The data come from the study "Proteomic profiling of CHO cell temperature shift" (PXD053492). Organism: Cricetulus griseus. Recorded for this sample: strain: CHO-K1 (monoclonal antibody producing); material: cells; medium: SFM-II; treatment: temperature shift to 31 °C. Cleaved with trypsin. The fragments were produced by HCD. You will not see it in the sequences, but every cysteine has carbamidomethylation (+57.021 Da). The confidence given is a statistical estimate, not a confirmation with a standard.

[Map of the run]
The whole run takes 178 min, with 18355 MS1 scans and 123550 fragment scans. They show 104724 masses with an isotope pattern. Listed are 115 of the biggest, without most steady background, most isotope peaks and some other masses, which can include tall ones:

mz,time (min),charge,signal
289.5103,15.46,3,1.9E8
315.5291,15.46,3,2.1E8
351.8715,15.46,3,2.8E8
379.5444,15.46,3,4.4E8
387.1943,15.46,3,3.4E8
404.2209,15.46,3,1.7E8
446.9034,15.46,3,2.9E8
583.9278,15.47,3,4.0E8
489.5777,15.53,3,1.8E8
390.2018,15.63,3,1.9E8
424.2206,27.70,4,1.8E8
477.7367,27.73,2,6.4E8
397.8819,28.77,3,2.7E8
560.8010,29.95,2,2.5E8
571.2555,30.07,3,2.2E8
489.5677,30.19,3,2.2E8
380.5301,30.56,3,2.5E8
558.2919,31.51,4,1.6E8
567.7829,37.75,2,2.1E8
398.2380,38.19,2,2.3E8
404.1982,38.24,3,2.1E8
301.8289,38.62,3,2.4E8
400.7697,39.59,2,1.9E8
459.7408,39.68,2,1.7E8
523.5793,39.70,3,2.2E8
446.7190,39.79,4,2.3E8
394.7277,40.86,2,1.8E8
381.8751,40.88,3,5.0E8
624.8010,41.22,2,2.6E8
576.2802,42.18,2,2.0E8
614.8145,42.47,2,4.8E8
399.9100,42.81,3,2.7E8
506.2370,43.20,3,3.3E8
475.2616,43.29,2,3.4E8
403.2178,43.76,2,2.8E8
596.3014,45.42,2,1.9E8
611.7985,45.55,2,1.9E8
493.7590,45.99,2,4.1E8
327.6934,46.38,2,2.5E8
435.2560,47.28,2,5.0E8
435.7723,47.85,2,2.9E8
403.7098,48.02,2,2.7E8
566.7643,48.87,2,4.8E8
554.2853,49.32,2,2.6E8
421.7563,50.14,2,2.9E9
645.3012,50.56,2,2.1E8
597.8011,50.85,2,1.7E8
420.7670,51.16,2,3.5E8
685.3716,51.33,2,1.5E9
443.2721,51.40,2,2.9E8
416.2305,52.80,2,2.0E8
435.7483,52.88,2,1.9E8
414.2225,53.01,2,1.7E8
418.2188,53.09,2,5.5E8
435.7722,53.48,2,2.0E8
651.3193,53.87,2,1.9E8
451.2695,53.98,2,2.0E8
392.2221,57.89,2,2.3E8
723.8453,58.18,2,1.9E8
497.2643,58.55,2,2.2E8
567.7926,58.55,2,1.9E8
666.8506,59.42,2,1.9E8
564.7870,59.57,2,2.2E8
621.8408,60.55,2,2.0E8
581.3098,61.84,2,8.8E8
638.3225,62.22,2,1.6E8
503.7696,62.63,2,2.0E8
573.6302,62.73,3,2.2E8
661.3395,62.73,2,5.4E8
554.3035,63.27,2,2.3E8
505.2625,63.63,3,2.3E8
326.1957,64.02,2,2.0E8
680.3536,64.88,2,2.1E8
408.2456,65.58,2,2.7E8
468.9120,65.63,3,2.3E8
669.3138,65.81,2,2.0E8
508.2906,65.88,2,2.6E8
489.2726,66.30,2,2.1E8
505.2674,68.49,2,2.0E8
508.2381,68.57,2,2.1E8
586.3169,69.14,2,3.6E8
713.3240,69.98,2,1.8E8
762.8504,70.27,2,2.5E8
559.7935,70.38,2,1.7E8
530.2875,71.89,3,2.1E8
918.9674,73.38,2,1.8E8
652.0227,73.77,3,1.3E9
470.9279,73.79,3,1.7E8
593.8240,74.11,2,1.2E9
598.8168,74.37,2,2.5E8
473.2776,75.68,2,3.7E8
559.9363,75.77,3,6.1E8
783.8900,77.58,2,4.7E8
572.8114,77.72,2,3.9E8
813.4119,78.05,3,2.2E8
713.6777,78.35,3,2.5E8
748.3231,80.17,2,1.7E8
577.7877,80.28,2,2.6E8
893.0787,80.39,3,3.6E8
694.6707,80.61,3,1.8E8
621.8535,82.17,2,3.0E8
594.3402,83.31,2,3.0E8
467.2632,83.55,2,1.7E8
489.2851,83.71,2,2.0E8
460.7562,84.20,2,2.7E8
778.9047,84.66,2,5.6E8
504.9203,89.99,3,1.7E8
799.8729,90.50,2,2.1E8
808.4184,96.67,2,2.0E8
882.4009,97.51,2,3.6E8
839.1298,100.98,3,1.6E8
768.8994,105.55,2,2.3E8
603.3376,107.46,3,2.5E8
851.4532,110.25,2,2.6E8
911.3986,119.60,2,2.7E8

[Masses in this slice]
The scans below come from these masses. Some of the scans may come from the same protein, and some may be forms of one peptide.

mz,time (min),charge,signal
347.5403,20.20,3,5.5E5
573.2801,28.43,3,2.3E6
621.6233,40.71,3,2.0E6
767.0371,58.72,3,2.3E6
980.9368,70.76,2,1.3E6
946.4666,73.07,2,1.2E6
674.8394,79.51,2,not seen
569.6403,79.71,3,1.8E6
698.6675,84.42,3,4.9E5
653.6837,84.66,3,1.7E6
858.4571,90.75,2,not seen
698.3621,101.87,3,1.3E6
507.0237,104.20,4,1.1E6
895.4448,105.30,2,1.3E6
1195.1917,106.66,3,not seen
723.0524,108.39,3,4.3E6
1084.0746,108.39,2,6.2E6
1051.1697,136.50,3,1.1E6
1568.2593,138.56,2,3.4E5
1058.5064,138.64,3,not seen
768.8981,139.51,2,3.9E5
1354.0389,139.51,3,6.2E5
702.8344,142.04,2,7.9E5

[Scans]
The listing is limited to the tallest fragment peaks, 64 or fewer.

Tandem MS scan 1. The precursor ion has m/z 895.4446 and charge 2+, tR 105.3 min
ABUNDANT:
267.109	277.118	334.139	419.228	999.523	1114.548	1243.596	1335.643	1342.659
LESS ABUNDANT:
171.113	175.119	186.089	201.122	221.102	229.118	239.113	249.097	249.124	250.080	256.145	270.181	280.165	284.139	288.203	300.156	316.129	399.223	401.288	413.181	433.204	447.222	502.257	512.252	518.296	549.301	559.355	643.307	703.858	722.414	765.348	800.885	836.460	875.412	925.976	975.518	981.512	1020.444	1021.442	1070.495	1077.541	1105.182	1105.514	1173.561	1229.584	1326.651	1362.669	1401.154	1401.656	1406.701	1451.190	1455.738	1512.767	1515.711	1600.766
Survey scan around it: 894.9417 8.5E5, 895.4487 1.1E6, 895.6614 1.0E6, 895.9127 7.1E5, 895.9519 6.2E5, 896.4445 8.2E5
Top candidate: FEGIVEDYNYGTLLR with an M+1 precursor (90%)
Protein: Putative UPF0368 protein Cxorf26 like protein (H671_xg20247, A0A061HUS1)
Matched peaks: 171.113 [int. GI], 175.119 [y1+], 201.122 [int. VE-CO], 229.118 [int. VE], 249.124 [a2+], 270.181 [int. GIV], 277.118 [b2+], 288.203 [y2+], 300.156 [int. EGI], 316.129 [b3-H2O+], 334.139 [b3+], 399.223 [int. EGIV], 401.288 [y3+], 419.228 [a4+], 447.222 [b4+], 559.355 [y5+], 722.414 [y6+], 836.460 [y7+], 981.512 [y8-H2O+], 999.523 [y8+], 1114.548 [y9+], 1243.596 [y10+], 1342.659 [y11+], 1455.738 [y12+], 1512.767 [y13+]

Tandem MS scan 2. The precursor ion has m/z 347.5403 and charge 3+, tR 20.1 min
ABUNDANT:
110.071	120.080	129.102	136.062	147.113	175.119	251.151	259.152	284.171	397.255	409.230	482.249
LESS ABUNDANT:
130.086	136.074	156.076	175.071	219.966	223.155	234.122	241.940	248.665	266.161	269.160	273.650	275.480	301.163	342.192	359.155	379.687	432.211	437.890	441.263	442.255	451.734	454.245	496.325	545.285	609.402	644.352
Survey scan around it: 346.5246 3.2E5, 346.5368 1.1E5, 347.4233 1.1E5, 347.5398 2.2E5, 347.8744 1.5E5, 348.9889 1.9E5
Top candidate: TKDSLVLHK (99%)
Protein: Ribosomal RNA processing 1 (Rrp1, A0A3L7IEK8)
Matched peaks: 110.071 [imm(H)], 129.102 [y1-H2O+], 130.086 [y1-NH3+], 147.113 [y1+], 248.665 [y4++], 266.161 [y2-H2O+], 284.171 [y2+], 397.255 [y3+], 432.211 [b4+], 496.325 [y4+], 545.285 [b5+], 609.402 [y5+], 644.352 [b6+]

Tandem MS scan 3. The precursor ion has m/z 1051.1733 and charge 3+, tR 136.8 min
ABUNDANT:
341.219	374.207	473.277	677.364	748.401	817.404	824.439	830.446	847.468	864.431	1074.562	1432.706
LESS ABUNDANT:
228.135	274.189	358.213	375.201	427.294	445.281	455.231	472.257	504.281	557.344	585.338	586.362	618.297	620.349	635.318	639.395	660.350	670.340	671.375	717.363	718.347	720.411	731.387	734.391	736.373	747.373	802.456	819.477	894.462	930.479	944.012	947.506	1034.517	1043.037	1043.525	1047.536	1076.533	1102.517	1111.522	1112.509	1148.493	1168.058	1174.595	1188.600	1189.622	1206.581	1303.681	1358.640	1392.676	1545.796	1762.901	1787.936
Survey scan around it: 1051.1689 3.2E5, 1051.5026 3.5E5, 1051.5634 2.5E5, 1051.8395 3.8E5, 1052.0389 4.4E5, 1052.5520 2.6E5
Top candidate: AFADALEVIPMALSENSGM[+15.9949]NPIQTMTEVR (70%); else AFADALEVIPM[+15.9949]ALSENSGMNPIQTMTEVR (15%)
The site of the modification is ambiguous.
Protein: T-complex protein 1 subunit epsilon (Cct5, G3H7K5)
Matched peaks for the leading candidate: 274.189 [y2+], 504.281 [y4+], 618.297 [y5-NH3+], 635.318 [y5+], 718.347 [b7+], 736.373 [y6+], 817.404 [b8+], 864.431 [y7+], 930.479 [b9+], 1074.562 [y9+], 1102.517 [y20-H2O++], 1111.522 [y20++], 1168.058 [y21++], 1188.600 [y10+], 1392.676 [y12+]

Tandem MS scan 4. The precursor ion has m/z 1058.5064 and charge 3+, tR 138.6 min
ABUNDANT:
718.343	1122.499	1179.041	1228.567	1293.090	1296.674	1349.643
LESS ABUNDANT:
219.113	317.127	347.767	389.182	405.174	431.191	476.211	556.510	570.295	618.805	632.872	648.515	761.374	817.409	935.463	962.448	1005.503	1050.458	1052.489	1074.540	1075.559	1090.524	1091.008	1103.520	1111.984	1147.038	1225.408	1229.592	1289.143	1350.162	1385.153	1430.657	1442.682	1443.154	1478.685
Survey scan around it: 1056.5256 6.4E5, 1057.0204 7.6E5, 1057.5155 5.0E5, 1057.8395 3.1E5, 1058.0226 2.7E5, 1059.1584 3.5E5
Top candidate: AFADALEVIPMALSENSGM[+15.9949]NPIQTMTEVR + a sodium ion in place of a proton (+21.982 Da) (site open) (30%); else AFADALEVIPM[+15.9949]ALSENSGMNPIQTMTEVR and a sodium ion in place of a proton (+21.982 Da), position not fixed by the fragments (10%)
The site of the modification is ambiguous.
Protein: T-complex protein 1 subunit epsilon (Cct5, G3H7K5), if the peptide is right
Matched peaks for the leading candidate: 219.113 [b2+], 405.174 [b4+], 476.211 [b5+], 718.343 [b7+], 817.409 [b8+], 1052.489 [p-H2O+++], 1074.540 [y9+], 1122.499 [y20++], 1147.038 [y21-CH4SO++], 1179.041 [y21++], 1228.567 [y22++], 1229.592 [b12+], 1293.090 [y23++], 1349.643 [y24++], 1385.153 [y25++], 1442.682 [y26++]

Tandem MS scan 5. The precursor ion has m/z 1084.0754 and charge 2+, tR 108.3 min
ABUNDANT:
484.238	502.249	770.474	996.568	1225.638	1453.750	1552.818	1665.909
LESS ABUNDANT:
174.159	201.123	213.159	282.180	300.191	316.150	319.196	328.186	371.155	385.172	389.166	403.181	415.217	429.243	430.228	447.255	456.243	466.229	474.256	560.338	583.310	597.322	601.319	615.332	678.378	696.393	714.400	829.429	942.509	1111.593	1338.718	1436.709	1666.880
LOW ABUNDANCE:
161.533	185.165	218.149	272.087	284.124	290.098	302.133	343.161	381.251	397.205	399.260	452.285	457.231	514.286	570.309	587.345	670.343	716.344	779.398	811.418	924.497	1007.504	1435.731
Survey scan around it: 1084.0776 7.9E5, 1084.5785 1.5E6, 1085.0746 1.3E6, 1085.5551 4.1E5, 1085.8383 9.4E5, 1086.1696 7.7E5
Top candidate: ISDSVLVDINDPEPLIQTAK (99%)
Protein: T-complex protein 1 subunit epsilon (Cct5, G3H7K5)
Matched peaks: 185.165 [int. VL-CO], 201.123 [b2+], 213.159 [int. VL], 218.149 [y2+], 272.087 [int. SDS-H2O], 282.180 [int. SVL-H2O], 284.124 [int. DSV-H2O], 290.098 [int. SDS], 300.191 [int. SVL], 302.133 [int. DSV], 316.150 [b3+], 319.196 [y3+], 328.186 [int. LVD], 343.161 [int. DIN], 385.172 [b4-H2O+], 389.166 [int. SDSV], 399.260 [int. SVLV], 403.181 [b4+], 415.217 [int. DSVL], 429.243 [y4-H2O+], 430.228 [y4-NH3+], 447.255 [y4+], 452.285 [int. PLIQ], 474.256 [a5+], 484.238 [b5-H2O+], 502.249 [b5+], 560.338 [y5+], 597.322 [b6-H2O+], 615.332 [b6+], 678.378 [int. PEPLIQ], 696.393 [b7-H2O+], 714.400 [b7+], 770.474 [y7+], 811.418 [b8-H2O+], 829.429 [b8+], 924.497 [b9-H2O+], 942.509 [b9+], 996.568 [y9+], 1111.593 [y10+], 1225.638 [y11+], 1338.718 [y12+], 1435.731 [y13-H2O+], 1453.750 [y13+], 1552.818 [y14+], 1665.909 [y15+]

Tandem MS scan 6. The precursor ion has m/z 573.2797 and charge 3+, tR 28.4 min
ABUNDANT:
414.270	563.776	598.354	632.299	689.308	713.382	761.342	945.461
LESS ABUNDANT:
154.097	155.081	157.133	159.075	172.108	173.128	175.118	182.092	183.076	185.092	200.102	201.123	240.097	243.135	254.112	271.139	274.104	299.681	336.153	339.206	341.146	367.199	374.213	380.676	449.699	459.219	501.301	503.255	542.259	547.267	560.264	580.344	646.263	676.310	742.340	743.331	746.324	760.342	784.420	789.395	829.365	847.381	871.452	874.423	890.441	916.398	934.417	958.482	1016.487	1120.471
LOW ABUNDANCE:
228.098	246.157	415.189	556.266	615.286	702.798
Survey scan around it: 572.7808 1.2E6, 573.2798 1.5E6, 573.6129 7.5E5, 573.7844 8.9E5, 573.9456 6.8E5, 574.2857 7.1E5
Top candidate: KGGSETEASSADPSPGIK (99%)
Protein: Ribosomal RNA processing 1 (Rrp1, A0A3L7IEK8)
Matched peaks: 155.081 [int. PG], 159.075 [int. AS], 185.092 [int. PS], 274.104 [int. GSE], 299.681 [y6++], 336.153 [b7-H2O++], 380.676 [b8++], 414.270 [y4+], 415.189 [b9-H2O++], 459.219 [b5+], 501.301 [y5+], 542.259 [b6-H2O+], 560.264 [b6+], 580.344 [y6-H2O+], 598.354 [y6+], 689.308 [b7+], 713.382 [y7+], 742.340 [b8-H2O+], 760.342 [b8+], 784.420 [y8+], 829.365 [b9-H2O+], 847.381 [b9+], 871.452 [y9+], 916.398 [b10-H2O+], 934.417 [b10+], 958.482 [y10+], 1120.471 [b12+]
Apparently also in the isolation window: QAALEEEQAR (2+), giving 175.118 [y1+], 200.102 [b2+], 246.157 [y2+], 271.139 [b3+], 374.213 [y3+], 503.255 [y4+], 632.299 [y5+], 761.342 [y6+], 874.423 [y7+], 945.461 [y8+]

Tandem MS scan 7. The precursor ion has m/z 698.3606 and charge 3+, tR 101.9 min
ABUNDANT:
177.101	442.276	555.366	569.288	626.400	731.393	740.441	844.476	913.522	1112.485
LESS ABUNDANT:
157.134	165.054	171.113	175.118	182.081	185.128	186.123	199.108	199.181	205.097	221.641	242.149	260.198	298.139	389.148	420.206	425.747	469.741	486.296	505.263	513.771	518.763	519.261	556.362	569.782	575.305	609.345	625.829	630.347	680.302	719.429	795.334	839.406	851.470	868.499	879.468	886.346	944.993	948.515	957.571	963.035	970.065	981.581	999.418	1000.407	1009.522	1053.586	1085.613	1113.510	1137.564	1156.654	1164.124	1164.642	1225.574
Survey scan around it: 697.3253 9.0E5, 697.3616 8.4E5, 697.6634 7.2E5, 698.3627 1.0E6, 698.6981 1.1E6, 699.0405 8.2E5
Top candidate: GFDDEANHLLLQNALPAVR (99%)
Protein: T-complex protein 1 subunit epsilon (Cct5, G3H7K5)
Matched peaks: 157.134 [int. AL-CO], 171.113 [int. AV], 175.118 [y1+], 177.101 [a2+], 185.128 [int. AL], 205.097 [b2+], 221.641 [y4++], 242.149 [int. LQ], 442.276 [y4+], 555.366 [y5+], 626.400 [y6+], 740.441 [y7+], 851.470 [y8-NH3+], 868.499 [y8+], 944.993 [y17++], 981.581 [y9+], 999.418 [b9+], 1009.522 [y18-H2O++], 1112.485 [b10+], 1225.574 [b11+]

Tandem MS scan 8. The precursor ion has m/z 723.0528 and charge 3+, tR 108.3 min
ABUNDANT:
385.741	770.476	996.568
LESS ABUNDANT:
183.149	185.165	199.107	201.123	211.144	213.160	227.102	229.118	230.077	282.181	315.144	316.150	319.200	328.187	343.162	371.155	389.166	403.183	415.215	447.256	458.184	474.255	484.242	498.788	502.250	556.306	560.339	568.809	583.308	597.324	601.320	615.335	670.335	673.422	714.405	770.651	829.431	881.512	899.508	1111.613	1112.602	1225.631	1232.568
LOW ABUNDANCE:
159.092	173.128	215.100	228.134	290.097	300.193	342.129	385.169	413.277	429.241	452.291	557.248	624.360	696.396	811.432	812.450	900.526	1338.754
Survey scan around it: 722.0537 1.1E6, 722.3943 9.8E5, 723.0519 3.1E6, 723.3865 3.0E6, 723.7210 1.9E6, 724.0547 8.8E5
The same neutral mass as scan 5, in a different charge state and at about the same time. Shared peaks include that scan's b8+, y3+, y4+, y5+, y7+, y9+, y10+ and y11+.
Top candidate: ISDSVLVDINDPEPLIQTAK (99%)
Protein: T-complex protein 1 subunit epsilon (Cct5, G3H7K5)
Matched peaks: 173.128 [a2+], 183.149 [int. PL-CO], 185.165 [int. VL-CO], 199.107 [int. PE-CO], 201.123 [b2+], 211.144 [int. PL], 213.160 [int. VL], 215.100 [int. VD], 227.102 [int. PE], 228.134 [int. IN], 229.118 [int. DI], 230.077 [int. ND], 282.181 [int. SVL-H2O], 290.097 [int. SDS], 300.193 [int. SVL], 316.150 [b3+], 319.200 [y3+], 328.187 [int. LVD], 342.129 [int. DPE], 343.162 [int. DIN], 385.169 [b4-H2O+], 385.741 [y7++], 389.166 [int. SDSV], 403.183 [b4+], 415.215 [int. DSVL], 429.241 [y4-H2O+], 447.256 [y4+], 458.184 [int. DIND], 474.255 [a5+], 484.242 [b5-H2O+], 498.788 [y9++], 502.250 [b5+], 556.306 [y10++], 560.339 [y5+], 597.324 [b6-H2O+], 615.335 [b6+], 673.422 [y6+], 696.396 [b7-H2O+], 714.405 [b7+], 770.476 [y7+], 829.431 [b8+], 881.512 [y8-H2O+], 899.508 [y8+], 996.568 [y9+], 1111.613 [y10+], 1225.631 [y11+]

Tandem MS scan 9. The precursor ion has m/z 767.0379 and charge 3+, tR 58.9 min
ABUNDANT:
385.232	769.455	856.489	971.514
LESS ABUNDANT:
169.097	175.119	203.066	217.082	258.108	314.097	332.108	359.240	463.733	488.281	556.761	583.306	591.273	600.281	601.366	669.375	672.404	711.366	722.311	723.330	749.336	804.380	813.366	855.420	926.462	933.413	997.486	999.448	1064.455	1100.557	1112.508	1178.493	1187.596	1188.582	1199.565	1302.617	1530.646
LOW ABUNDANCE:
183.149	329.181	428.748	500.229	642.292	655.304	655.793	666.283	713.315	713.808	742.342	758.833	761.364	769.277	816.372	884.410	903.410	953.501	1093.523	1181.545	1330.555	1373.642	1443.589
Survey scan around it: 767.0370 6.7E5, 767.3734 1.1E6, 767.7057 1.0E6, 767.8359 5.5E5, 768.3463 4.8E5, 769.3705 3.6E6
Top candidate: IPKDEQGSAADSEDSPAIEAIR (99%)
Protein: Delta-aminolevulinic acid dehydratase (Alad, G3HHZ9)
Matched peaks: 169.097 [int. PA], 175.119 [y1+], 183.149 [a2+], 203.066 [int. DS], 217.082 [int. SE], 258.108 [int. EQ], 314.097 [int. DSE-H2O], 332.108 [int. DSE], 359.240 [y3+], 385.232 [y7++], 428.748 [y8++], 463.733 [b9++], 488.281 [y4+], 556.761 [b11++], 583.306 [b5+], 591.273 [b12-H2O++], 600.281 [b12++], 601.366 [y5+], 655.304 [int. PKDEQG], 655.793 [b13-H2O++], 672.404 [y6+], 711.366 [b6+], 713.315 [b14-H2O++], 713.808 [b14-NH3++], 722.311 [b14++], 761.364 [p-NH3+++], 769.455 [y7+], 855.420 [b8+], 856.489 [y8+], 926.462 [b9+], 953.501 [y9-H2O+], 971.514 [y9+], 997.486 [b10+], 1093.523 [y21++], 1100.557 [y10+], 1181.545 [b12-H2O+], 1187.596 [y11+], 1302.617 [y12+], 1373.642 [y13+], 1530.646 [b15+]

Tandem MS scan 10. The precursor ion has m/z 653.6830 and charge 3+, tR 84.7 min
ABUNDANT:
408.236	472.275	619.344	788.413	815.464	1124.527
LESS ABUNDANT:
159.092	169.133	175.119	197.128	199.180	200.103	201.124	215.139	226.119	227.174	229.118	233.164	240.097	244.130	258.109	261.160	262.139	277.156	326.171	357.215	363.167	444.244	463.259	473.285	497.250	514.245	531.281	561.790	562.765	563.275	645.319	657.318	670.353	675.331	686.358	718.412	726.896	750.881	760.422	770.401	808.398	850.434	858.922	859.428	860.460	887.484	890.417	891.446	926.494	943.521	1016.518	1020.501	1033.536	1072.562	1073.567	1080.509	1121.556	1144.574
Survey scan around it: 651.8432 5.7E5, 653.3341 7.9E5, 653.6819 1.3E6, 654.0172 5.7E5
Top candidate: DKISSSGIVEQPVFPIDK (99%)
Protein: Protein O-mannosyl-transferase TMTC3 (Tmtc3, A0A9J7F5M0)
Matched peaks: 169.133 [int. PV-CO], 197.128 [int. PV], 201.124 [int. IS], 226.119 [b2-H2O+], 229.118 [int. VE], 240.097 [int. EQ-H2O], 244.130 [b2+], 258.109 [int. EQ], 262.139 [y2+], 326.171 [int. PID], 357.215 [b3+], 408.236 [y7++], 444.244 [b4+], 463.259 [y8-H2O++], 472.275 [y4+], 514.245 [b5-NH3+], 531.281 [b5+], 619.344 [y5+], 657.318 [b7-H2O+], 675.331 [b7+], 718.412 [y6+], 760.422 [a8+], 770.401 [b8-H2O+], 788.413 [b8+], 815.464 [y7+], 887.484 [b9+], 926.494 [y8-NH3+], 943.521 [y8+], 1016.518 [b10+], 1072.562 [y9+], 1073.567 [y9+ iso1], 1144.574 [b11+]

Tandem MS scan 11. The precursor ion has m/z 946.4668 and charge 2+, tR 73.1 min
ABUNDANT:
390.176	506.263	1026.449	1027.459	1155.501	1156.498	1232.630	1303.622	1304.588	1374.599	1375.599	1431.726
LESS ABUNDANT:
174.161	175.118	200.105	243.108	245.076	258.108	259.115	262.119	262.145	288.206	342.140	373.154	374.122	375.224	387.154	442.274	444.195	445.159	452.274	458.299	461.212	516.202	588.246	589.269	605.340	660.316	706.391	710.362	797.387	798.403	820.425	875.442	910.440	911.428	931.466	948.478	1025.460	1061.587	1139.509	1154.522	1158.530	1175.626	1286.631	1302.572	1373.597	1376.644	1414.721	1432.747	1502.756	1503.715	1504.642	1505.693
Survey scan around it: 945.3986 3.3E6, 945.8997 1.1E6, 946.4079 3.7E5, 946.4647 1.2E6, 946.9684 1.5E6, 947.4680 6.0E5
Top candidate: FNQAQAGNIQNTVMLDK (99%)
Protein: Signal transducer and activator of transcription (Stat1, G3I9F9)
Matched peaks: 243.108 [int. AGN], 262.119 [b2+], 262.145 [y2+], 373.154 [b3-NH3+], 375.224 [y3+], 390.176 [b3+], 444.195 [b4-NH3+], 461.212 [b4+], 506.263 [y4+], 589.269 [b5+], 605.340 [y5+], 660.316 [b6+], 706.391 [y6+], 820.425 [y7+], 931.466 [y8-NH3+], 948.478 [y8+], 1061.587 [y9+], 1175.626 [y10+], 1232.630 [y11+], 1286.631 [y12-NH3+], 1414.721 [y13-NH3+], 1431.726 [y13+], 1502.756 [y14+]

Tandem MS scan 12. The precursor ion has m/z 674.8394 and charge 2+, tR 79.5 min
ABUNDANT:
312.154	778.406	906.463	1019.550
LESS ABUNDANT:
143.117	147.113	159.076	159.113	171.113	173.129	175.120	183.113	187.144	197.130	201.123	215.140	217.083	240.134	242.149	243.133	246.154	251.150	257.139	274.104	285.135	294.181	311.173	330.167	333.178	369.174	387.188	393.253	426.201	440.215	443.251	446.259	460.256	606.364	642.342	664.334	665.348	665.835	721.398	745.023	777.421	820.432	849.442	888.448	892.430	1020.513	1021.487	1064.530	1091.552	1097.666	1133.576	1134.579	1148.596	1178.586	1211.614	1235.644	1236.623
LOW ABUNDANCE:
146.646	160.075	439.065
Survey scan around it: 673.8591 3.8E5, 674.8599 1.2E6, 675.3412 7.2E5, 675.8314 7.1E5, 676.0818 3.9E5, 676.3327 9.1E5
Top candidate: GLSADQLSMLGEK (99%)
Protein: Signal transducer and activator of transcription (Stat1, G3I9F9)
Matched peaks: 143.117 [a2+], 147.113 [y1+], 171.113 [b2+], 240.134 [b3-H2O+], 274.104 [int. SAD], 311.173 [b4-H2O+], 333.178 [y3+], 387.188 [int. LSAD], 426.201 [b5-H2O+], 446.259 [y4+], 664.334 [y6+], 665.835 [p-H2O++], 777.421 [y7+], 888.448 [y8-NH3+], 1020.513 [y9+], 1091.552 [y10+], 1178.586 [y11+]

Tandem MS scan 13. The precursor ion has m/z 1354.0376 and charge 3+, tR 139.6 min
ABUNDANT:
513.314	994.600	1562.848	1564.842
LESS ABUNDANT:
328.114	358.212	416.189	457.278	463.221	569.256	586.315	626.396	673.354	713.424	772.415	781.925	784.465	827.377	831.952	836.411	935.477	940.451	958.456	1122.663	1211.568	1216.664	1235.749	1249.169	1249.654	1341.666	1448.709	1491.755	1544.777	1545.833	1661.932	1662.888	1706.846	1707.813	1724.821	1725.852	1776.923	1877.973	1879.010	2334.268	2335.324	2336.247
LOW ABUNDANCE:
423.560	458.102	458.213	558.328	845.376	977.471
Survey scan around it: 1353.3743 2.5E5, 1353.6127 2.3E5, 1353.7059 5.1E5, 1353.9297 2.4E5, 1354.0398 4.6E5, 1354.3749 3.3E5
Top candidate: TWQTSASTISASNLIYPIFVTDVPDDIQPIASLPGIAR with an M+2 precursor (85%)
Protein: Delta-aminolevulinic acid dehydratase (Alad, G3HHZ9)
Matched peaks: 328.114 [int. PDD], 358.212 [int. PIF], 416.189 [b3+], 457.278 [int. PIFV], 463.221 [int. FVTD], 513.314 [y5+], 558.328 [int. PIFVT], 569.256 [int. PDDIQ], 626.396 [y6+], 673.354 [int. PIFVTD], 713.424 [y7+], 781.925 [y15++], 784.465 [y8+], 845.376 [b8-H2O+], 958.456 [b9-H2O+], 994.600 [y10+], 1122.663 [y11+], 1235.749 [y12+], 1249.169 [y23++], 1448.709 [b14+], 1544.777 [b15-NH3+], 1545.833 [y15-NH3+], 1562.848 [y15+], 1661.932 [y16+], 1706.846 [b16-H2O+], 1707.813 [b16-NH3+], 1724.821 [b16+], 1776.923 [y17+], 1877.973 [y18+], 2334.268 [y22+]

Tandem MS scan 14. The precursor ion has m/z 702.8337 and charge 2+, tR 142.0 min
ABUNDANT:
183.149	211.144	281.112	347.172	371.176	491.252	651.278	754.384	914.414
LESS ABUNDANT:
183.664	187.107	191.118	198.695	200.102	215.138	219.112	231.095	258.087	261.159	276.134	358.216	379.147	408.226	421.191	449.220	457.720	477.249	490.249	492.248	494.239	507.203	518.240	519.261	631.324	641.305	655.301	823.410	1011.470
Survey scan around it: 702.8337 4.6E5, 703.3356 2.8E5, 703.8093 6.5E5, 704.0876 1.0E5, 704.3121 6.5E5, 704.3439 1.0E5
Top candidate: FAQFFLCPLFD (99%)
Protein: Insulin-degrading enzyme (Ide, A0A9J7JGJ6)
Matched peaks: 183.149 [int. PL-CO], 191.118 [a2+], 200.102 [int. AQ], 211.144 [int. PL], 219.112 [b2+], 258.087 [int. CP], 261.159 [int. FL], 276.134 [int. QF], 281.112 [y2+], 347.172 [b3+], 371.176 [int. LCP], 408.226 [int. FFL], 421.191 [int. FLC], 491.252 [y4+], 494.239 [b4+], 518.240 [int. FLCP], 641.305 [b5+], 651.278 [y5+], 754.384 [b6+], 914.414 [b7+], 1011.470 [b8+]

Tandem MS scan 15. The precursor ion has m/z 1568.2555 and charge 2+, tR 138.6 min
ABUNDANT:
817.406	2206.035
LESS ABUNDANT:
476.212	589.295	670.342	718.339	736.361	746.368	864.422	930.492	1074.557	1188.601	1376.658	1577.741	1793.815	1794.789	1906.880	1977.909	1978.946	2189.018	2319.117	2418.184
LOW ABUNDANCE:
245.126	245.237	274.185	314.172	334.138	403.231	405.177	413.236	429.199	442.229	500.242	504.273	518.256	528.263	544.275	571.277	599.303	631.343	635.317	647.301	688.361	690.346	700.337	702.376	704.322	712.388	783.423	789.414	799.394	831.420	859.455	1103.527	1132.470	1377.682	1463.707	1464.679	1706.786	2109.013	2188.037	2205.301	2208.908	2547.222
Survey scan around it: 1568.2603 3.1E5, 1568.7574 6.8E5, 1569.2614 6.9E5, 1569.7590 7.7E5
Top candidate: AFADALEVIPMALSENSGMNPIQTMTEVR (99%)
Protein: T-complex protein 1 subunit epsilon (Cct5, G3H7K5)
Matched peaks: 274.185 [y2+], 314.172 [int. ALE], 334.138 [int. FAD], 403.231 [y3+], 405.177 [b4+], 413.236 [int. ALEV], 429.199 [int. DALE], 476.212 [b5+], 504.273 [y4+], 571.277 [b6-H2O+], 589.295 [b6+], 635.317 [y5+], 690.346 [a7+], 700.337 [b7-H2O+], 718.339 [b7+], 736.361 [y6+], 789.414 [a8+], 799.394 [b8-H2O+], 817.406 [b8+], 864.422 [y7+], 930.492 [b9+], 1074.557 [y9+], 1103.527 [y20++], 1188.601 [y10+], 1376.658 [y12+], 1463.707 [y13+], 1577.741 [y14+], 1706.786 [y15+], 1793.815 [y16+], 1906.880 [y17+], 1977.909 [y18+], 2109.013 [y19+], 2188.037 [y20-H2O+], 2189.018 [y20-NH3+], 2206.035 [y20+], 2319.117 [y21+], 2418.184 [y22+], 2547.222 [y23+]

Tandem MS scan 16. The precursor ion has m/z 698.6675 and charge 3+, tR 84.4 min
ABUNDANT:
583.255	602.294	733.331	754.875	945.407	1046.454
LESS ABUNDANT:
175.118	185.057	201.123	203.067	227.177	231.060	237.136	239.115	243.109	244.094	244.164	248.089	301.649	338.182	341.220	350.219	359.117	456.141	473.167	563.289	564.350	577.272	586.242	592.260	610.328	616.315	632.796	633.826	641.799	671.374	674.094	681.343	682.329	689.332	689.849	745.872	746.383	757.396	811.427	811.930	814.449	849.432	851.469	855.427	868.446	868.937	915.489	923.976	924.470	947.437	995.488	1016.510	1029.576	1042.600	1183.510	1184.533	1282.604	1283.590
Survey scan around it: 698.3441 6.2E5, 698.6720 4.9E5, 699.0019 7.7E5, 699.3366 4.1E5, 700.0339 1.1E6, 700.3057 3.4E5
Top candidate: DDQNLLLVHTPDMPENSR (99%)
Protein: GTPase Era, mitochondrial (Eral1, A0A8C2MAT4)
Matched peaks: 175.118 [y1+], 203.067 [a2+], 227.177 [int. LL], 231.060 [b2+], 237.136 [int. VH], 239.115 [int. HT], 243.109 [int. QN], 244.094 [int. DQ], 301.649 [y5++], 338.182 [int. VHT], 341.220 [int. NLL], 350.219 [int. LVH], 359.117 [b3+], 456.141 [b4-NH3+], 473.167 [b4+], 583.255 [y10-H2O++], 586.242 [b5+], 592.260 [y10++], 602.294 [y5+], 632.796 [y11-H2O++], 641.799 [y11++], 681.343 [b12++], 689.332 [y12-H2O++], 733.331 [y6+], 745.872 [y13-H2O++], 754.875 [y13++], 811.427 [y14++], 811.930 [y14++ iso1], 868.446 [y15++], 923.976 [y16-NH3++], 945.407 [y8+], 1046.454 [y9+], 1183.510 [y10+], 1282.604 [y11+]

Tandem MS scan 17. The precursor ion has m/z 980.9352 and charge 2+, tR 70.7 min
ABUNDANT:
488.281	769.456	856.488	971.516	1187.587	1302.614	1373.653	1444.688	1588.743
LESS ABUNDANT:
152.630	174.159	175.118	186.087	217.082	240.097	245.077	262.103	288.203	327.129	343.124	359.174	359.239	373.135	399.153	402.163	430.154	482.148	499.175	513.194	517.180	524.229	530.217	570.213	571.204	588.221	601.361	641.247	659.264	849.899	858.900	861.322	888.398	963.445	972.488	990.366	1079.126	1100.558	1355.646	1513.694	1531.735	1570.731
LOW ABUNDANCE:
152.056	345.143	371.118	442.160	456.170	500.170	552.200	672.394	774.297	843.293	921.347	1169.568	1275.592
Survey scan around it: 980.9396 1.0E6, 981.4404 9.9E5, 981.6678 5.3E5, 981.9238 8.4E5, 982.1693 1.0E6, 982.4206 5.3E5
Against scan 9, the neutral mass is about 338.24 Da lighter. The peaks in common include scan 9's y6+, y7+, y8+, y9+, y10+, y11+, y12+ and y13+. Shifted by that mass: scan 9's b5+ to 245.077 (b2+ here), b6+ to 373.135 (b3+ here), b8+ to 517.180 (b5+ here), b9+ to 588.221 (b6+ here), b10+ to 659.264 (b7+ here).
Top candidate: DEQGSAADSEDSPAIEAIR (99%)
Protein: Delta-aminolevulinic acid dehydratase (Alad, G3HHZ9)
Matched peaks: 175.118 [y1+], 186.087 [int. QG], 217.082 [a2+], 245.077 [b2+], 288.203 [y2+], 345.143 [a3+], 359.239 [y3+], 373.135 [b3+], 402.163 [a4+], 430.154 [b4+], 488.281 [y4+], 499.175 [b5-H2O+], 517.180 [b5+], 570.213 [b6-H2O+], 571.204 [b6-NH3+], 588.221 [b6+], 601.361 [y5+], 641.247 [b7-H2O+], 659.264 [b7+], 672.394 [y6+], 769.456 [y7+], 774.297 [b8+], 849.899 [y17-H2O++], 856.488 [y8+], 858.900 [y17++], 861.322 [b9+], 971.516 [y9+], 990.366 [b10+], 1100.558 [y10+], 1169.568 [y11-H2O+], 1187.587 [y11+], 1302.614 [y12+], 1355.646 [y13-H2O+], 1373.653 [y13+], 1444.688 [y14+], 1513.694 [y15-H2O+], 1531.735 [y15+], 1570.731 [y16-H2O+], 1588.743 [y16+]

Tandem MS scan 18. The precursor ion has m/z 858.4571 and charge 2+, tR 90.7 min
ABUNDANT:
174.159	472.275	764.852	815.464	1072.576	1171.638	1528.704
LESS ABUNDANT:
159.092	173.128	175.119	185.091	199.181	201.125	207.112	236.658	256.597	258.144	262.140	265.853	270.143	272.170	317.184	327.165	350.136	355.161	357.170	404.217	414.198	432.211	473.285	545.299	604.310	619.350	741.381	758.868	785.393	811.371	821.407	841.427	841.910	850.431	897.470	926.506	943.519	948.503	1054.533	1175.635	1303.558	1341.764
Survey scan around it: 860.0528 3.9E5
Relative to scan 10, this peptide measures about 243.13 Da lighter. Shared peaks include scan 10's y2+, y4+, y5+, y7+, y8+ and y9+. Moved by the same mass: that scan's b7+ to 432.211 (b5+ here), b8+ to 545.299 (b6+ here).
Top candidate: ISSSGIVEQPVFPIDK (99%)
Protein: Protein O-mannosyl-transferase TMTC3 (Tmtc3, A0A9J7F5M0)
Matched peaks: 173.128 [a2+], 201.125 [b2+], 258.144 [int. SGI], 262.140 [y2+], 270.143 [b3-H2O+], 355.161 [int. EQP], 357.170 [b4-H2O+], 404.217 [a5+], 414.198 [b5-H2O+], 432.211 [b5+], 472.275 [y4+], 545.299 [b6+], 619.350 [y5+], 815.464 [y7+], 926.506 [y8-NH3+], 943.519 [y8+], 1072.576 [y9+], 1171.638 [y10+], 1341.764 [y12+]

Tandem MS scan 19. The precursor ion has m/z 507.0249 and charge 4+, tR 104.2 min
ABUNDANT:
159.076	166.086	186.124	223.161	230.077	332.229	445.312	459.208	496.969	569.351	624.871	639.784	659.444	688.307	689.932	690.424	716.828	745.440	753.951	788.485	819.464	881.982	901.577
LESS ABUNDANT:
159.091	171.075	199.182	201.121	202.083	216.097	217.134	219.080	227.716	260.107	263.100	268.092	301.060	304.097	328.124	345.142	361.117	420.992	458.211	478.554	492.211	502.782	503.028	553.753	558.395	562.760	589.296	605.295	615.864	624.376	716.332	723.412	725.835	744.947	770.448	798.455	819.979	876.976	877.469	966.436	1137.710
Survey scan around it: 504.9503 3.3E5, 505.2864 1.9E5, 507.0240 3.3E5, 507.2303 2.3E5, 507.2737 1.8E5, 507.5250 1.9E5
Top candidate: GTNDMQLQHVIETLIGKK (99%)
Protein: T-complex protein 1 subunit epsilon (Cct5, G3H7K5)
Matched peaks: 159.076 [b2+], 186.124 [int. GK], 202.083 [int. ND-CO], 216.097 [int. TN], 223.161 [y4++], 230.077 [int. ND], 260.107 [int. MQ], 332.229 [y3+], 361.117 [int. NDM], 445.312 [y4+], 553.753 [b10-H2O++], 558.395 [y5+], 562.760 [b10++], 569.351 [y10++], 624.376 [y11-H2O++], 624.871 [y11-NH3++], 659.444 [y6+], 689.932 [y12++], 725.835 [b13-NH3++], 744.947 [y13-H2O++], 745.440 [y13-NH3++], 753.951 [y13++], 788.485 [y7+], 819.464 [y14++], 876.976 [y15++], 901.577 [y8+], 1137.710 [y10+]

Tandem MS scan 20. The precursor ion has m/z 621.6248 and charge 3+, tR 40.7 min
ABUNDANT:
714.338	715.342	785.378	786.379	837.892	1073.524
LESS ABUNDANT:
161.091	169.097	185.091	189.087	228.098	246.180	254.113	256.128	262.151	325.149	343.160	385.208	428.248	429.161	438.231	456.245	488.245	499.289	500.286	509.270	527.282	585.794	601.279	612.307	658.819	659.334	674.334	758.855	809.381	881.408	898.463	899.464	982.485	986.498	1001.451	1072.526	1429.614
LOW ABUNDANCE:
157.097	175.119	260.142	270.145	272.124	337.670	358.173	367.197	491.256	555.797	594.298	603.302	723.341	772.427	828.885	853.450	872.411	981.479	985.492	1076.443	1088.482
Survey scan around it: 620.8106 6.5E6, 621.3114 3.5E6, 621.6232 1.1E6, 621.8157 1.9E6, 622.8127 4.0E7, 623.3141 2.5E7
Top candidate: TSGTAEERDEIPSEDVK (99%)
Protein: Protein O-mannosyl-transferase TMTC3 (Tmtc3, A0A9J7F5M0)
Matched peaks: 161.091 [a2+], 189.087 [b2+], 228.098 [b3-H2O+], 246.180 [y2+], 337.670 [y6++], 385.208 [y7-H2O++], 429.161 [int. PSED], 594.298 [y10++], 658.819 [y11++], 674.334 [y6+], 714.338 [y12-H2O++], 723.341 [y12++], 758.855 [y13++], 809.381 [y14++], 828.885 [y15-H2O++], 837.892 [y15++], 872.411 [y16-H2O++], 881.408 [y16++], 1076.443 [b10+]

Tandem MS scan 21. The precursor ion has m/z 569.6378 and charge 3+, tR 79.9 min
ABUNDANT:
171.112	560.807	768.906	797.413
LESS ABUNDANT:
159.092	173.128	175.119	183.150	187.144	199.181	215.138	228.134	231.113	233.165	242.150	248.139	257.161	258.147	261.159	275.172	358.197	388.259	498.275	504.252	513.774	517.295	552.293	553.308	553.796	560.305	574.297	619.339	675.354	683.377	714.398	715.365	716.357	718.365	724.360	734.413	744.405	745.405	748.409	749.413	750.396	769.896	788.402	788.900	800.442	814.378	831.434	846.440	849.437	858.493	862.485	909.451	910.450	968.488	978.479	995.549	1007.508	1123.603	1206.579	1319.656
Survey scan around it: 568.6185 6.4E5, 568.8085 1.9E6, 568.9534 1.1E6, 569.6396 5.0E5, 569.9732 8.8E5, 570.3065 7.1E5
Top candidate: LGGNELQHLEVELQK (99%)
Protein: Kinetochore protein Spc24 (Spc24, A0A9J7JNN2)
Matched peaks: 171.112 [b2+], 228.134 [b3+], 242.150 [int. LQ], 257.161 [y2-H2O+], 258.147 [y2-NH3+], 275.172 [y2+], 388.259 [y3+], 498.275 [y8++], 517.295 [y4+], 553.308 [y9-H2O++], 553.796 [y9-NH3++], 683.377 [y11++], 745.405 [y6+], 768.906 [y13++], 788.402 [y14-H2O++], 788.900 [y14-NH3++], 797.413 [y14++], 849.437 [b8+], 858.493 [y7+], 995.549 [y8+], 1123.603 [y9+], 1319.656 [b12+]

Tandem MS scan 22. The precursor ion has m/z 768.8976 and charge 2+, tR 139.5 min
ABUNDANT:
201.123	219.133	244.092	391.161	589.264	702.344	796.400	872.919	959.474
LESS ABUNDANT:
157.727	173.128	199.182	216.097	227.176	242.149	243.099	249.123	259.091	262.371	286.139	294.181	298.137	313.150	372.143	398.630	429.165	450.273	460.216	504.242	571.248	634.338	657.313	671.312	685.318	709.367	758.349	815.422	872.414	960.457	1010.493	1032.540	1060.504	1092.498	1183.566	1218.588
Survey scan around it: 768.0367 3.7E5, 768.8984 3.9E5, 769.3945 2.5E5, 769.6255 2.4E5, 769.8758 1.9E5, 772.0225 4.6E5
Top candidate: NEFIPTNFEILSL (99%)
Protein: Insulin-degrading enzyme (Ide, A0A9J7JGJ6)
Matched peaks: 201.123 [y2-H2O+], 216.097 [a2+], 219.133 [y2+], 244.092 [b2+], 313.150 [int. PTN], 391.161 [b3+], 460.216 [int. PTNF], 504.242 [b4+], 589.264 [int. PTNFE], 685.318 [b6-NH3+], 702.344 [b6+], 1092.498 [b9+]

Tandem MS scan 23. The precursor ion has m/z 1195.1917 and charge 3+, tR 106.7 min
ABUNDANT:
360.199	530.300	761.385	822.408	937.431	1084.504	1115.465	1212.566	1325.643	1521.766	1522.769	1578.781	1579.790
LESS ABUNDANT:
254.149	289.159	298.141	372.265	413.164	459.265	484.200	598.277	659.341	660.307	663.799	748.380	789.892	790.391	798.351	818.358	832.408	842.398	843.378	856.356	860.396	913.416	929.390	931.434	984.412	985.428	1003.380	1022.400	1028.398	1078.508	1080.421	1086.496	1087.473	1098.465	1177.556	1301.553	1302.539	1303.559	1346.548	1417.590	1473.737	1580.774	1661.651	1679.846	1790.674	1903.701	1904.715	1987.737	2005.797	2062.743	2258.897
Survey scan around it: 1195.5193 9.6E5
Top candidate: ADPEADKEQMWDDEEN[+0.9840]TGPVLQFDYEAVANR (30%); else ADPEADKEQMWDDEENTGPVLQFDYEAVANR with an M+1 precursor (20%)
The extra dalton could be deamidation or an isotope peak.
Protein: Ribosomal RNA processing 1 (Rrp1, A0A3L7IEK8), if the peptide is right
Matched peaks for the leading candidate: 254.149 [int. GPV], 289.159 [y2+], 298.141 [int. PEA], 360.199 [y3+], 413.164 [b4+], 459.265 [y4+], 484.200 [b5+], 530.300 [y5+], 598.277 [y10-NH3++], 659.341 [y6+], 761.385 [y13++], 789.892 [y14++], 790.391 [y14++ iso1], 822.408 [y7+], 856.356 [b8+], 937.431 [y8+], 984.412 [b9+], 1003.380 [b17++], 1080.421 [b19++], 1084.504 [y9+], 1087.473 [a10+], 1115.465 [b10+], 1212.566 [y10+], 1301.553 [b11+], 1325.643 [y11+], 1521.766 [y13+], 1522.769 [y13+ iso1], 1578.781 [y14+], 1579.790 [y14+ iso1], 1679.846 [y15+], 1904.715 [b16+], 1987.737 [b17-H2O+], 2005.797 [b17+], 2062.743 [b18+], 2258.897 [b20+]

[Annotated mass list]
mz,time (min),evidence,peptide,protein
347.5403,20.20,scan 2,TKDSLVLHK,Rrp1
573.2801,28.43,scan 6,KGGSETEASSADPSPGIK,Rrp1
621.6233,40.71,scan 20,TSGTAEERDEIPSEDVK,Tmtc3
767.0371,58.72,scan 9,IPKDEQGSAADSEDSPAIEAIR,Alad
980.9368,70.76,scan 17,DEQGSAADSEDSPAIEAIR,Alad
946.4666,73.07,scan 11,FNQAQAGNIQNTVMLDK,Stat1
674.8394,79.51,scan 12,GLSADQLSMLGEK,Stat1
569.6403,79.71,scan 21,LGGNELQHLEVELQK,Spc24
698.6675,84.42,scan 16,DDQNLLLVHTPDMPENSR,Eral1
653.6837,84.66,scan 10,DKISSSGIVEQPVFPIDK,Tmtc3
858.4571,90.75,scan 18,ISSSGIVEQPVFPIDK,Tmtc3
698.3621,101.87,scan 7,GFDDEANHLLLQNALPAVR,Cct5
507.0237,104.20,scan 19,GTNDMQLQHVIETLIGKK,Cct5
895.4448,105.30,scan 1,FEGIVEDYNYGTLLR with an M+1 precursor,Putative UPF0368 protein Cxorf26 like protein (A0A061HUS1)
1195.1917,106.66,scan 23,ADPEADKEQMWDDEEN[+0.9840]TGPVLQFDYEAVANR (only a guess),"Rrp1, if the peptide is right"
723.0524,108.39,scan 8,ISDSVLVDINDPEPLIQTAK,Cct5
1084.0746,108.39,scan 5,ISDSVLVDINDPEPLIQTAK,Cct5
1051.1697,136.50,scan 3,AFADALEVIPMALSENSGM[+15.9949]NPIQTMTEVR (site uncertain),Cct5
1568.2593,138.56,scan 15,AFADALEVIPMALSENSGMNPIQTMTEVR,Cct5
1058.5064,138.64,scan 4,"AFADALEVIPMALSENSGM[+15.9949]NPIQTMTEVR and a sodium ion in place of a proton (+21.982 Da), position not fixed by the fragments (only a guess)","Cct5, if the peptide is right"
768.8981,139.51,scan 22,NEFIPTNFEILSL,Ide
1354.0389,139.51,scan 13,TWQTSASTISASNLIYPIFVTDVPDDIQPIASLPGIAR with an M+2 precursor,Alad
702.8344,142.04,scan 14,FAQFFLCPLFD,Ide

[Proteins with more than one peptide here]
- Scans 2 and 6: 2 peptides of Ribosomal RNA processing 1 (Rrp1, A0A3L7IEK8). These scans cover residues 204-212 and 375-392 of its 439 residues. Scan 23 may belong here too.
- Scans 3, 5, 7, 8, 15 and 19: 4 peptides of T-complex protein 1 subunit epsilon (Cct5, G3H7K5). These scans cover residues 151-170, 305-323, 450-478 and 497-514 of its 541 residues. Scan 4 may belong here too.
- Scans 9, 13 and 17: 3 peptides of Delta-aminolevulinic acid dehydratase (Alad, G3HHZ9). These scans cover residues 18-55 and 85-106 of its 330 residues.
- Scans 10, 18 and 20: 3 peptides of Protein O-mannosyl-transferase TMTC3 (Tmtc3, A0A9J7F5M0). These scans cover residues 825-859 of its 925 residues.
- Scans 11 and 12: 2 peptides of Signal transducer and activator of transcription (Stat1, G3I9F9). These scans cover residues 122-138 and 513-525 of its 749 residues.
- Scans 14 and 22: 2 peptides of Insulin-degrading enzyme (Ide, A0A9J7JGJ6). These scans cover residues 166-176 and 529-541 of its 1020 residues.